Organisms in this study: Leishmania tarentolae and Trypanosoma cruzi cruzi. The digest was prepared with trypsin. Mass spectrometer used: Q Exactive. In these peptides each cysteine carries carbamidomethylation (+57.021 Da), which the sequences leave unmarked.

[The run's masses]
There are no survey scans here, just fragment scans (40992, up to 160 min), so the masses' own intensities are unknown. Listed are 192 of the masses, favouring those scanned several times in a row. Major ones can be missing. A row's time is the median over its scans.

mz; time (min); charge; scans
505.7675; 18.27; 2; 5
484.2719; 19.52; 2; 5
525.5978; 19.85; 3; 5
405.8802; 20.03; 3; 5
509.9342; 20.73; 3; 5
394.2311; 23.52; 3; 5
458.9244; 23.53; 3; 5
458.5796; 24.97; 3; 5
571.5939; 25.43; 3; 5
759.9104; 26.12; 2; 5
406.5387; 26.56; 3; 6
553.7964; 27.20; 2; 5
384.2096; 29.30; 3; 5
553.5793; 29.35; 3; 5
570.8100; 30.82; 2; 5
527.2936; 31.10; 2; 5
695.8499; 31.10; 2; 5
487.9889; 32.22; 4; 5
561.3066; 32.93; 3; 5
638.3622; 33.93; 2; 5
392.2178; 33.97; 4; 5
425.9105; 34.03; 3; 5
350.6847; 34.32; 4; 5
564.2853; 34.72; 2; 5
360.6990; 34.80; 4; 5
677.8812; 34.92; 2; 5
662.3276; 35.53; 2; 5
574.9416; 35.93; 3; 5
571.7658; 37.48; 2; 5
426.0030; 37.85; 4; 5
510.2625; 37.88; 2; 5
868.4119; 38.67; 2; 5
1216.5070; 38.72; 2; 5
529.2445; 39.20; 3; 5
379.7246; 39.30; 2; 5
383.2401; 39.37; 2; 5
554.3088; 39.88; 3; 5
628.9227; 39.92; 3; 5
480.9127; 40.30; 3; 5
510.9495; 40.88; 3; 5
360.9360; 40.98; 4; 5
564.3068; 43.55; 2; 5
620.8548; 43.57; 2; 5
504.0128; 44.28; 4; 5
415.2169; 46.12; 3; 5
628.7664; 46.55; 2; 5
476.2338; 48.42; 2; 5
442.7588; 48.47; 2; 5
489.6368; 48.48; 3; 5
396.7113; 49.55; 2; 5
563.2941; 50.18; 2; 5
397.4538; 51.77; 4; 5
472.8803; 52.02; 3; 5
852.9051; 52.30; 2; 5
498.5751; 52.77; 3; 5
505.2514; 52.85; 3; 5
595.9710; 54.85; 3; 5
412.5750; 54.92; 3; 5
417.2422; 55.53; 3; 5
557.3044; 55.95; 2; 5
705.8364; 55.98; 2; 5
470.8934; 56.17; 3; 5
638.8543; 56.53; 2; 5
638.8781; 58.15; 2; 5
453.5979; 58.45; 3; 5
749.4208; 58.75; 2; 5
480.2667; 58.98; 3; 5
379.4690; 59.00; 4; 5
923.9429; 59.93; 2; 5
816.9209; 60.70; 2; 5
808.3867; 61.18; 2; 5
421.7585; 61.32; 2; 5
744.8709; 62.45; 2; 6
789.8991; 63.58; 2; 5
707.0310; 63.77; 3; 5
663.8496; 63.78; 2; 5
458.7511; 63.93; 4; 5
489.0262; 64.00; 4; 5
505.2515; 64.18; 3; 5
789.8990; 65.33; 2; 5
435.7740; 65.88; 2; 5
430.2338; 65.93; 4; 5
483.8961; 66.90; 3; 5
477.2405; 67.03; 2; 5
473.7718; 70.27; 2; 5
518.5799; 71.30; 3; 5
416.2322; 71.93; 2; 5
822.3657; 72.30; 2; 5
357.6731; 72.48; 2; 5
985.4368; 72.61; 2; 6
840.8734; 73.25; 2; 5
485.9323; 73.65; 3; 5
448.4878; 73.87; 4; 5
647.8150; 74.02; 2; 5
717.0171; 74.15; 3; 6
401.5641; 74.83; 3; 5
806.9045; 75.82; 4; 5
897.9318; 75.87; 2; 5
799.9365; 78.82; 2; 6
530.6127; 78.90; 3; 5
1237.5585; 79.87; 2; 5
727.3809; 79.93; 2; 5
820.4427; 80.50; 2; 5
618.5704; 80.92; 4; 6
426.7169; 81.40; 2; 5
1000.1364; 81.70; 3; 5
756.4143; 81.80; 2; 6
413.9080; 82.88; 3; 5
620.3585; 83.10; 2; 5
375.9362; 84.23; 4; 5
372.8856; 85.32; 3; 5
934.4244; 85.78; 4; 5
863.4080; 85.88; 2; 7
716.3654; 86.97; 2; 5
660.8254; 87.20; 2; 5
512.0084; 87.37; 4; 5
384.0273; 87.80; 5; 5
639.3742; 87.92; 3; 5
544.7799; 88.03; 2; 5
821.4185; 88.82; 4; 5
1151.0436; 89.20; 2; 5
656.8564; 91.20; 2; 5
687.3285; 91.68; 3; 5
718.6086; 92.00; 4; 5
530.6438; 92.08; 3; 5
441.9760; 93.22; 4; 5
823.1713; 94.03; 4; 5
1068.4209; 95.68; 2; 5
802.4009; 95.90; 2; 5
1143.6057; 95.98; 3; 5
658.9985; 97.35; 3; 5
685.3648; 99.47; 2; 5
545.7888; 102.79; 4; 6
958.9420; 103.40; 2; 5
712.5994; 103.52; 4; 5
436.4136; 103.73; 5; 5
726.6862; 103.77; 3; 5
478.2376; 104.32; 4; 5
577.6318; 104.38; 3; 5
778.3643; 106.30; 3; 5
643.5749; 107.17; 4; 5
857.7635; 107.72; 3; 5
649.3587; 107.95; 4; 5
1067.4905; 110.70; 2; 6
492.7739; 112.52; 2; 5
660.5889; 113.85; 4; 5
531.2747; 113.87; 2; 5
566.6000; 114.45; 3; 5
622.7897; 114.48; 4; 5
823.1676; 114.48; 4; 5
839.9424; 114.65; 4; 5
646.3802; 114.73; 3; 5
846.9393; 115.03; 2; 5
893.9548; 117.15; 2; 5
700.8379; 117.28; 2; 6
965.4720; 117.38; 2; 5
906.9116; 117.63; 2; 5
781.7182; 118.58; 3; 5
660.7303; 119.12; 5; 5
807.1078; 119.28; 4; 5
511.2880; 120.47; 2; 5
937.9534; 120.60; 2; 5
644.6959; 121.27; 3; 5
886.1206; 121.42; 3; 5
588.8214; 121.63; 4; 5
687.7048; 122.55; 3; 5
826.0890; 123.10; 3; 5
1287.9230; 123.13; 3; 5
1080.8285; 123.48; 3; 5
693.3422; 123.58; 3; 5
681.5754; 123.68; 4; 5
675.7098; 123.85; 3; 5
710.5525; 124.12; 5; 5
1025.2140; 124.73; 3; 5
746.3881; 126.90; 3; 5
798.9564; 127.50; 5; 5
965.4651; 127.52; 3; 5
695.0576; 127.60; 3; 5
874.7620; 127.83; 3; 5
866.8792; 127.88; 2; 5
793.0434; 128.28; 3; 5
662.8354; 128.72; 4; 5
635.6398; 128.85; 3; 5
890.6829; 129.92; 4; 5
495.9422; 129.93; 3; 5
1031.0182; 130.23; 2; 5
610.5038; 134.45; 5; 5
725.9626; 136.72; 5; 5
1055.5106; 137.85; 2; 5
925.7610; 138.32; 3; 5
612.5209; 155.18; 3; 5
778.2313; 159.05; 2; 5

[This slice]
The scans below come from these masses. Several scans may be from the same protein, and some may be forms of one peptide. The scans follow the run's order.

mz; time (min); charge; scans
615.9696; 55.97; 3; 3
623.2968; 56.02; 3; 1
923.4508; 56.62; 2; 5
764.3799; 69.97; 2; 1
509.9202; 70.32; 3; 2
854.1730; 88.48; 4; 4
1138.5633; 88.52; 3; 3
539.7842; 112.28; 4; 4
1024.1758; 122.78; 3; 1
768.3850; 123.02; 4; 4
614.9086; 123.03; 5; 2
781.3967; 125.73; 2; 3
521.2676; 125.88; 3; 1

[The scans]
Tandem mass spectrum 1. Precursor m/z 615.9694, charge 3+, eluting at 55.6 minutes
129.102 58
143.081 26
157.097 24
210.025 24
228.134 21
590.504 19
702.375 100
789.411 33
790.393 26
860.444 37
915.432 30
Fragment annotation: y8 = 702.375, y1-H2O = 129.102, y10 = 860.444, y9 = 789.411, int AA = 143.081, int GV = 157.097, b3 = 228.134
Call: AGVNSGSDGVAAASPAGSGVSK - possible

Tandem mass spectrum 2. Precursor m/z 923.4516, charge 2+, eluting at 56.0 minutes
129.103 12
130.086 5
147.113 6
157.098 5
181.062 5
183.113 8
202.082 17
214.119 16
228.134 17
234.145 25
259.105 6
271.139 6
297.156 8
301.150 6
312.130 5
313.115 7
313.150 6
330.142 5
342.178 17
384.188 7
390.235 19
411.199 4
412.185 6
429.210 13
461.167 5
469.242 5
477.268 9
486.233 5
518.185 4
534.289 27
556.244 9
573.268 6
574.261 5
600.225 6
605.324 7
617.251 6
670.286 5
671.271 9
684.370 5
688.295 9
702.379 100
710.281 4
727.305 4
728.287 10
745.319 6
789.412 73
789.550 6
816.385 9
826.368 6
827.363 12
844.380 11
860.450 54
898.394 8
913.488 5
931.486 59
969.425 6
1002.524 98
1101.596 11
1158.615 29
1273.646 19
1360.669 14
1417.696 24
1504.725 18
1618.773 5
Fragment annotation: y8 = 702.379, y12 = 1002.524, y9 = 789.412, y11 = 931.486, y10 = 860.450, y14 = 1158.615, y6 = 534.289, y2 = 234.145, y17 = 1417.696, y15 = 1273.646, y4 = 390.235, y18 = 1504.725, b3 = 228.134, b4 = 342.178, int NS = 202.082, int VN = 214.119, y16 = 1360.669, b5 = 429.210, y1-H2O = 129.103, b10-NH3 = 827.363, b10 = 844.380, y13 = 1101.596, b9-NH3 = 728.287, y5 = 477.268, b8 = 688.295, b8-NH3 = 671.271, a10 = 816.385, b11-NH3 = 898.394, y7 = 605.324, b10-H2O = 826.368, b9 = 745.319, int GVN = 271.139, b5-NH3 = 412.185, b7 = 573.268, y1 = 147.113, int VNS = 301.150, int SPAG = 313.150, b12-NH3 = 969.425, int NSG = 259.105, int GV = 157.098, b6 = 486.233, y8-H2O = 684.370, y19 = 1618.773, b8-H2O = 670.286, int PAGSGV = 469.242, y1-NH3 = 130.086, b5-H2O = 411.199, b9-H2O = 727.305
Call: AGVNSGSDGVAAASPAGSGVSK - confident

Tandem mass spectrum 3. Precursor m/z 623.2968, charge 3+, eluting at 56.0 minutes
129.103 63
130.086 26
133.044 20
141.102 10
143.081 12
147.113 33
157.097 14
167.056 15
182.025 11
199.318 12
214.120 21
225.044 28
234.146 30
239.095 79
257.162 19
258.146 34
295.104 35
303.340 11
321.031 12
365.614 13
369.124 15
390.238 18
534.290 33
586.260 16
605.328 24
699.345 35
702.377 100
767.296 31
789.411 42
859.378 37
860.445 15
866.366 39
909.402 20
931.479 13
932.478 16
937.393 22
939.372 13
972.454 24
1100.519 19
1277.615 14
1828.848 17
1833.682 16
Relative to scan 2, this peptide measures about 21.98 Da heavier. The peaks in common include scan 2's y2, y4, y6, y7, y8, y9, y10 and y11. Moved by the same mass: that scan's b9 to 767.296, b10 to 866.366.
Fragment annotation: y8 = 702.377, y1-H2O = 129.103, y9 = 789.411, b10 = 866.366, y1 = 147.113, y6 = 534.290, b9 = 767.296, y2 = 234.146, y1-NH3 = 130.086, y7 = 605.328, b11 = 937.393, int VN = 214.120, a11 = 909.402, y4 = 390.238, y10 = 860.445, y15-H2O = 1277.615, int GV = 157.097, y11 = 931.479, int AA = 143.081
Call: AGVNSGSDGVAAASPAGSGVSK + a sodium ion in place of a proton (+21.982 Da) (site open) - probable

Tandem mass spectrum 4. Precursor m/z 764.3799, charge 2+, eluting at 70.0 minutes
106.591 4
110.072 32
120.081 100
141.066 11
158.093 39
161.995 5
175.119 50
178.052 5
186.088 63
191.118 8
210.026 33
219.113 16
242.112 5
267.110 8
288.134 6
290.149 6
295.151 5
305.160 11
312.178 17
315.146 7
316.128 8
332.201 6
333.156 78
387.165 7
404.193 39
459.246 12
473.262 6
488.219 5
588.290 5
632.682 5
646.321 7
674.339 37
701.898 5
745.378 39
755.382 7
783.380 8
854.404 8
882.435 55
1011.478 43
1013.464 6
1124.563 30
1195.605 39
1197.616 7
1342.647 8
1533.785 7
Fragment annotation: Imm-F = 120.081, b3 = 333.156, b2 = 186.088, y7 = 882.435, y1 = 175.119, y8 = 1011.478, a2 = 158.093, b4 = 404.193, y6 = 745.378, y10 = 1195.605, y5 = 674.339, Imm-H = 110.072, y9 = 1124.563, y2 = 312.178, int AF = 219.113, y3 = 459.246, a3 = 305.160, b7 = 783.380, int EH = 267.110, b3-NH3 = 316.128, int AF-CO = 191.118, b6 = 646.321, b3-H2O = 315.146, a7 = 755.382, b4-NH3 = 387.165, int AFA = 290.149, y2-NH3 = 295.151
Call: NAFALEHASQFHR - confident

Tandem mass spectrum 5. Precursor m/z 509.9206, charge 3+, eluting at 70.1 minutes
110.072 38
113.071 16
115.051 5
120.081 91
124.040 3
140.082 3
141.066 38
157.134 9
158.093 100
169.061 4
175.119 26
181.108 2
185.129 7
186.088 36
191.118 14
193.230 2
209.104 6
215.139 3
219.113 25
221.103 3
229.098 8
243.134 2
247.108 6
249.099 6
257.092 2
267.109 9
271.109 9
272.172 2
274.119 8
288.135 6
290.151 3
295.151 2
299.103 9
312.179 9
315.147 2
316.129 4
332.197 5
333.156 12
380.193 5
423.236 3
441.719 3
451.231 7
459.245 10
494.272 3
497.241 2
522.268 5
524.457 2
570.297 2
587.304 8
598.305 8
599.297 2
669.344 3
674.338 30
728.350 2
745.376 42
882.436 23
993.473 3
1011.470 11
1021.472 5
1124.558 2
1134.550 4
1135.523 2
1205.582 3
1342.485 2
The same neutral mass as scan 4, in a different charge state and at about the same time. Shared peaks include that scan's y1, y2, y3, y5, y6, y7, y8 and y9.
Fragment annotation: a2 = 158.093, Imm-F = 120.081, y6 = 745.376, Imm-H = 110.072, b2 = 186.088, y5 = 674.338, y1 = 175.119, int AF = 219.113, y7 = 882.436, int AF-CO = 191.118, b3 = 333.156, y8 = 1011.470, y3 = 459.245, y2 = 312.179, int AL-CO = 157.134, int EH = 267.109, y10^2 = 598.305, y4 = 587.304, int AL = 185.129, int ALEH = 451.231, int HA = 209.104, int EH-H2O = 249.099, int FAL = 332.197, int LEH = 380.193, b2-NH3 = 169.061, b3-NH3 = 316.129, y7^2 = 441.719, y8-H2O = 993.473, int AFA = 290.151, int LE-CO = 215.139, int LE = 243.134, y9 = 1124.558, y6-NH3 = 728.350, int HA-CO = 181.108, y8-H2O^2 = 497.241, y2-NH3 = 295.151, b3-H2O = 315.147
Call: NAFALEHASQFHR - confident

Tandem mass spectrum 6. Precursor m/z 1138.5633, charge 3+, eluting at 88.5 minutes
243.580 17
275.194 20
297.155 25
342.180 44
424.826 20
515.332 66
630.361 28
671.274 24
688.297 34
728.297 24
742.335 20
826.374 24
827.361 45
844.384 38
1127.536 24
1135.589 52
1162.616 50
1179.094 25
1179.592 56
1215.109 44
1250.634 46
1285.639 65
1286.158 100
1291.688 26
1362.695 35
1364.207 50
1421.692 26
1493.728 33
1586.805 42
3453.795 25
Against scan 2, this peptide measures about 1567.78 Da heavier. Recurring here: that scan's b4, b8 and b10.
Fragment annotation: y4 = 515.332, y25^2 = 1285.639, y22^2 13C = 1179.592, y21^2 = 1135.589, y9 = 1162.616, b10-NH3 = 827.361, b4 = 342.180, y13 = 1586.805, b10 = 844.384, y11 = 1362.695, b8 = 688.297, y5 = 630.361, y10 = 1291.688, y22^2 = 1179.094, b8-NH3 = 671.274, b10-H2O = 826.374, b9-NH3 = 728.297
Call: AGVNSGSDGVAAASPAGSGVSKSHAEYIQQDVLQR - probable

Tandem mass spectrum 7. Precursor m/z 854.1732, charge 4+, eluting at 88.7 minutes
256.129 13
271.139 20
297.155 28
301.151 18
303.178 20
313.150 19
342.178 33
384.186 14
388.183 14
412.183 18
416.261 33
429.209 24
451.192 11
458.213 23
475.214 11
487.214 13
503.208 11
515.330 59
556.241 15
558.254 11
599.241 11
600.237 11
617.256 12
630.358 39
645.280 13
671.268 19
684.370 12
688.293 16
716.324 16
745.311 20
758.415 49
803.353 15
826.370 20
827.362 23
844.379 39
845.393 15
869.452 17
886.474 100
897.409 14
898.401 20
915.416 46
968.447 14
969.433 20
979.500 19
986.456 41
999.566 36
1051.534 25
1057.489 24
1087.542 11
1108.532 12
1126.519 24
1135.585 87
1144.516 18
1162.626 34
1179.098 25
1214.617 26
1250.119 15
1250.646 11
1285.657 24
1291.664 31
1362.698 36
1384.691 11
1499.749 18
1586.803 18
The same neutral mass as scan 6, at another charge and at about the same time. Recurring here: that scan's y5, y9, y10, y11, y13, y21^2, y22^2 and y25^2.
Fragment annotation: y7 = 886.474, y21^2 = 1135.585, y4 = 515.330, y6 = 758.415, b11 = 915.416, b12 = 986.456, b10 = 844.379, y5 = 630.358, y8 = 999.566, y11 = 1362.698, y9 = 1162.626, b4 = 342.178, y3 = 416.261, y10 = 1291.664, y23^2 = 1214.617, y22^2 = 1179.098, y19^2 = 1051.534, b26^2 = 1126.519, y25^2 = 1285.657, b5 = 429.209, b13 = 1057.489, b10-NH3 = 827.362, b9 = 745.311, y2 = 303.178, b11-NH3 = 898.401, b12-NH3 = 969.433, b10-H2O = 826.370, int GVN = 271.139, b8-NH3 = 671.268, y17^2 = 979.500, int SPAG = 313.150, y13 = 1586.803, b14 = 1144.516, b5-NH3 = 412.183, int VNS = 301.151, y12 = 1499.749, y7-NH3 = 869.452, b8 = 688.293, b7-NH3 = 556.241, y24^2 = 1250.119, b11-H2O = 897.409, b12-H2O = 968.447, int ASP = 256.129
Call: AGVNSGSDGVAAASPAGSGVSKSHAEYIQQDVLQR - confident

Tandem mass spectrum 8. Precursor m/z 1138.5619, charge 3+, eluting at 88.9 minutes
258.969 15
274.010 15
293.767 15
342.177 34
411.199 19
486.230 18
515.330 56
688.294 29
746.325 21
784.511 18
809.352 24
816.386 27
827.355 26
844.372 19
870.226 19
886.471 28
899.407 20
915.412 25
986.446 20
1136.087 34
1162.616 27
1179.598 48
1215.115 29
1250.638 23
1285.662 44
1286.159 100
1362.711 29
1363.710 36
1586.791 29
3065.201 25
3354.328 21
The same neutral mass as scan 7, at another charge and at about the same time. The peaks in common include scan 7's b11, b12, y4, y7, y9, y11, y13 and y25^2.
Fragment annotation: y25^2 13C = 1286.159, y4 = 515.330, y25^2 = 1285.662, y27^2 = 1363.710, b4 = 342.177, y13 = 1586.791, b8 = 688.294, y11 = 1362.711, y7 = 886.471, a10 = 816.386, y9 = 1162.616, b10-NH3 = 827.355, b11 = 915.412, b12 = 986.446, b10 = 844.372, b5-H2O = 411.199, b6 = 486.230
Call: AGVNSGSDGVAAASPAGSGVSKSHAEYIQQDVLQR - probable

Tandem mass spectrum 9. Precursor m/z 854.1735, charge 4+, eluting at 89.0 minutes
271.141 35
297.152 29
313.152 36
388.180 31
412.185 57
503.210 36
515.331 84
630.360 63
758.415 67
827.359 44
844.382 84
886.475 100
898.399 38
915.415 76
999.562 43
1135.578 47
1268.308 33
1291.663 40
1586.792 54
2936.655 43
The same neutral mass as scan 8, in a different charge state and at about the same time. Recurring here: that scan's b10, b11, y4, y7 and y13.
Fragment annotation: y7 = 886.475, b10 = 844.382, y4 = 515.331, b11 = 915.415, y6 = 758.415, y5 = 630.360, b5-NH3 = 412.185, y13 = 1586.792, y21^2 = 1135.578, b10-NH3 = 827.359, y8 = 999.562, y10 = 1291.663, b11-NH3 = 898.399, int SPAG = 313.152, int GVN = 271.141
Call: AGVNSGSDGVAAASPAGSGVSKSHAEYIQQDVLQR - probable

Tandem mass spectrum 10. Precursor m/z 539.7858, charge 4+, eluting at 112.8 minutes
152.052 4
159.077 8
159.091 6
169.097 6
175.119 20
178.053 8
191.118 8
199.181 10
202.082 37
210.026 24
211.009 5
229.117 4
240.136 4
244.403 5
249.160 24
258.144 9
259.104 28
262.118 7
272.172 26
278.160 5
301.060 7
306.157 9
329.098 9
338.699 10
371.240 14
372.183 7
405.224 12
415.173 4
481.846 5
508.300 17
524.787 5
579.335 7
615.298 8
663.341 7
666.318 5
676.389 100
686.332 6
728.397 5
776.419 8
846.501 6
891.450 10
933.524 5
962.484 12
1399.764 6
Fragment annotation: y6 = 676.389, int NS = 202.082, int NSG = 259.104, y2 = 272.172, a2 = 249.160, y1 = 175.119, y4 = 508.300, y3 = 371.240, int PAHV = 405.224, b8 = 962.484, y6^2 = 338.699, b7 = 891.450, int KE = 258.144, int PAH = 306.157, b6 = 776.419, int FN = 262.118, y5 = 579.335, b5 = 663.341, y8 = 846.501, int PA = 169.097, y9 = 933.524, int KE-H2O = 240.136, int LD = 229.117
Call: YLKEELDAFNSGLPAHVPR - confident

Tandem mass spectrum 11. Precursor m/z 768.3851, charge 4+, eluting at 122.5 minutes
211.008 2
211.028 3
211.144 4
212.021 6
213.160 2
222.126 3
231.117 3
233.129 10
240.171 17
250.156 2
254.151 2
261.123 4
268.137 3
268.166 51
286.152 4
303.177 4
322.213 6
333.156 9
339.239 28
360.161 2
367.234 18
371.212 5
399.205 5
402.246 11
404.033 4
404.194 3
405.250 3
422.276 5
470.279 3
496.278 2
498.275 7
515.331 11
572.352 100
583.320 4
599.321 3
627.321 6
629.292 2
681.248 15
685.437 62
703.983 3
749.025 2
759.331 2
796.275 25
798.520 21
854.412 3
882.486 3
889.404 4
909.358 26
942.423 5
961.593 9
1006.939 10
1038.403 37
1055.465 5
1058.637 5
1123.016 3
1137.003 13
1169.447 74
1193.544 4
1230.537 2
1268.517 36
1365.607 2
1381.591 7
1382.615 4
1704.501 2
Fragment annotation: y5 = 572.352, y6 = 685.437, y7 = 798.520, b20^2 = 1137.003, y3 = 402.246, y4 = 515.331, b18^2 = 1006.939, y8 = 961.593, b3 = 333.156, b17^2 = 942.423, b19^2 = 1055.465, y9 = 1058.637, y2 = 303.177, b21^2 = 1193.544, y2-NH3 = 286.152, b19^3 = 703.983, b8 = 854.412, b4 = 404.194, b6-NH3 = 629.292
Call: NAFALEHASQFHRGDSDEPYIIGLVQR - probable

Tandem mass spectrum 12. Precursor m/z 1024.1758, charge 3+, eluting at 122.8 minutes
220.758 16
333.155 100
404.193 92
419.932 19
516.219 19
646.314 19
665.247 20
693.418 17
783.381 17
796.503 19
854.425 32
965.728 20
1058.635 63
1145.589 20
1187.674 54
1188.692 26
The same neutral mass as scan 11, in a different charge state and at about the same time. Shared peaks include that scan's b3, b4, b8 and y9.
Fragment annotation: b3 = 333.155, b4 = 404.193, y9 = 1058.635, y10 = 1187.674, b8 = 854.425, b6 = 646.314, b7 = 783.381
Call: NAFALEHASQFHRGDSDEPYIIGLVQR - probable

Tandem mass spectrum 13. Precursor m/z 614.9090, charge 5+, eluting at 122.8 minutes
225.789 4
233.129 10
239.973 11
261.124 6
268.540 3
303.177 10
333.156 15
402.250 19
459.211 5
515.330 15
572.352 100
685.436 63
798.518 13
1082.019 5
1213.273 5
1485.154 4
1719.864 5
Same neutral mass as scan 11, in a different charge state and at about the same time. The peaks in common include that scan's b3, y2, y3, y4, y5, y6 and y7.
Fragment annotation: y5 = 572.352, y6 = 685.436, y3 = 402.250, y4 = 515.330, b3 = 333.156, y7 = 798.518, y2 = 303.177, int PY-CO = 233.129, int PY = 261.124
Call: NAFALEHASQFHRGDSDEPYIIGLVQR - probable

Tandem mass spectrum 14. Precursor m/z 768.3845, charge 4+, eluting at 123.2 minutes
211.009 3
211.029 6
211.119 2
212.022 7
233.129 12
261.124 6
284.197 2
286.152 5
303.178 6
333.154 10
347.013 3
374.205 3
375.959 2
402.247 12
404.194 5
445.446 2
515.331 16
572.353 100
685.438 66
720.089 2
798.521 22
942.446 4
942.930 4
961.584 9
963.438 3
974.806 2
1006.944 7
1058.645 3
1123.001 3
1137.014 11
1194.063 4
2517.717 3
The same neutral mass as scan 13, at another charge and at about the same time. Recurring here: scan 13's b3, y2, y3, y4, y5, y6 and y7.
Fragment annotation: y5 = 572.353, y6 = 685.438, y7 = 798.521, y4 = 515.331, y3 = 402.247, int PY-CO = 233.129, b20^2 = 1137.014, b3 = 333.154, y8 = 961.584, b18^2 = 1006.944, int PY = 261.124, y2 = 303.178, y2-NH3 = 286.152, b4 = 404.194, int PYI = 374.205, y9 = 1058.645, int IIG = 284.197
Call: NAFALEHASQFHRGDSDEPYIIGLVQR - probable

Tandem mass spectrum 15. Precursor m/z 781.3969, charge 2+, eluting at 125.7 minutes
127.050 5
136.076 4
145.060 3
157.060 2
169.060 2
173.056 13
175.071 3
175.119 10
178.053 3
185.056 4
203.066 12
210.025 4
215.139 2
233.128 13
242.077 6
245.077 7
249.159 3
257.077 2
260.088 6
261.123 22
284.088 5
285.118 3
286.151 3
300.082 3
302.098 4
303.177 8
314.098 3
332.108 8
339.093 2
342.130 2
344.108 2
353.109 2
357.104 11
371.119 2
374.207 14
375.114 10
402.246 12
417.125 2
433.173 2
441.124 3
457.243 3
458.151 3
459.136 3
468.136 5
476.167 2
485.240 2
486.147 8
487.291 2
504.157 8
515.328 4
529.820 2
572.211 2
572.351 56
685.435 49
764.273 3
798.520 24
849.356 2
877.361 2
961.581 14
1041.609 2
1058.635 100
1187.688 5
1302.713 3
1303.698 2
Against scan 13, this peptide measures about 1508.73 Da lighter. The peaks in common include that scan's y2, y3, y4, y5, y6 and y7.
Fragment annotation: y9 = 1058.635, y5 = 572.351, y6 = 685.435, y7 = 798.520, int PY = 261.123, int PYI = 374.207, y8 = 961.581, int PY-CO = 233.128, b2 = 173.056, y3 = 402.246, int DS = 203.066, b4-H2O = 357.104, y1 = 175.119, b4 = 375.114, b5 = 504.157, y2 = 303.177, b5-H2O = 486.147, int SDE = 332.108, int DE = 245.077, b3-H2O = 242.077, b3 = 260.088, y10 = 1187.688, int DS-H2O = 185.056, Imm-Y = 136.076, y4 = 515.328, int DS-CO = 175.071, int SDE-H2O = 314.098, a2 = 145.060, y2-NH3 = 286.151, y11 = 1302.713, b7 = 764.273, b8 = 877.361, y9^2 = 529.820, y9-NH3 = 1041.609, int PYII = 487.291, int DEP = 342.130
Call: GDSDEPYIIGLVQR - confident

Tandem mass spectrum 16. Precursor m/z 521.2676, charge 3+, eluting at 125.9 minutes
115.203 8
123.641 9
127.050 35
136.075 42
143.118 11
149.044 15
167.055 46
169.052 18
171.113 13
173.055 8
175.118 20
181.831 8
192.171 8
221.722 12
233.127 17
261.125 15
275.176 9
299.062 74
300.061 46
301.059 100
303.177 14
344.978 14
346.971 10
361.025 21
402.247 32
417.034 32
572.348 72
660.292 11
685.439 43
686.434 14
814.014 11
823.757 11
Same neutral mass as scan 15, at another charge and at about the same time. Shared peaks include scan 15's b2, y1, y2, y3, y5 and y6.
Fragment annotation: y5 = 572.348, y6 = 685.439, Imm-Y = 136.075, y3 = 402.247, y1 = 175.118, y2 = 303.177, b2 = 173.055
Call: GDSDEPYIIGLVQR - probable

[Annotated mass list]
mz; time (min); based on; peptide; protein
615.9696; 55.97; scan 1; AGVNSGSDGVAAASPAGSGVSK (uncertain); Uncharacterized protein (A0A640KCQ4), if the peptide is right
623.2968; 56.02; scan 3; AGVNSGSDGVAAASPAGSGVSK + a sodium ion in place of a proton (+21.982 Da) (site open); Uncharacterized protein (A0A640KCQ4)
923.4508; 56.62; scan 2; AGVNSGSDGVAAASPAGSGVSK; Uncharacterized protein (A0A640KCQ4)
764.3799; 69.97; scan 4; NAFALEHASQFHR; Uncharacterized protein (A0A640KCQ4)
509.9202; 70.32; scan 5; NAFALEHASQFHR; Uncharacterized protein (A0A640KCQ4)
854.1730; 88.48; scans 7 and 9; AGVNSGSDGVAAASPAGSGVSKSHAEYIQQDVLQR; Uncharacterized protein (A0A640KCQ4)
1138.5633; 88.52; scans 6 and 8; AGVNSGSDGVAAASPAGSGVSKSHAEYIQQDVLQR; Uncharacterized protein (A0A640KCQ4)
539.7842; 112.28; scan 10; YLKEELDAFNSGLPAHVPR; Uncharacterized protein (A0A640KCQ4)
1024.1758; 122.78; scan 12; NAFALEHASQFHRGDSDEPYIIGLVQR; Uncharacterized protein (A0A640KCQ4)
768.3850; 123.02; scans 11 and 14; NAFALEHASQFHRGDSDEPYIIGLVQR; Uncharacterized protein (A0A640KCQ4)
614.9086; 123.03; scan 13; NAFALEHASQFHRGDSDEPYIIGLVQR; Uncharacterized protein (A0A640KCQ4)
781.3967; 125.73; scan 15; GDSDEPYIIGLVQR; Uncharacterized protein (A0A640KCQ4)
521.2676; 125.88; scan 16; GDSDEPYIIGLVQR; Uncharacterized protein (A0A640KCQ4)

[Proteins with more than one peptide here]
- Scans 2, 3, 4, 5, 6, 7, 8, 9, 10, 11, 12, 13, 14, 15 and 16: 6 peptides of Uncharacterized protein (LtaPh_1612200, A0A640KCQ4). These scans cover residues 1121-1139 and 1168-1229 of its 1813 residues. Scan 1 may belong here too.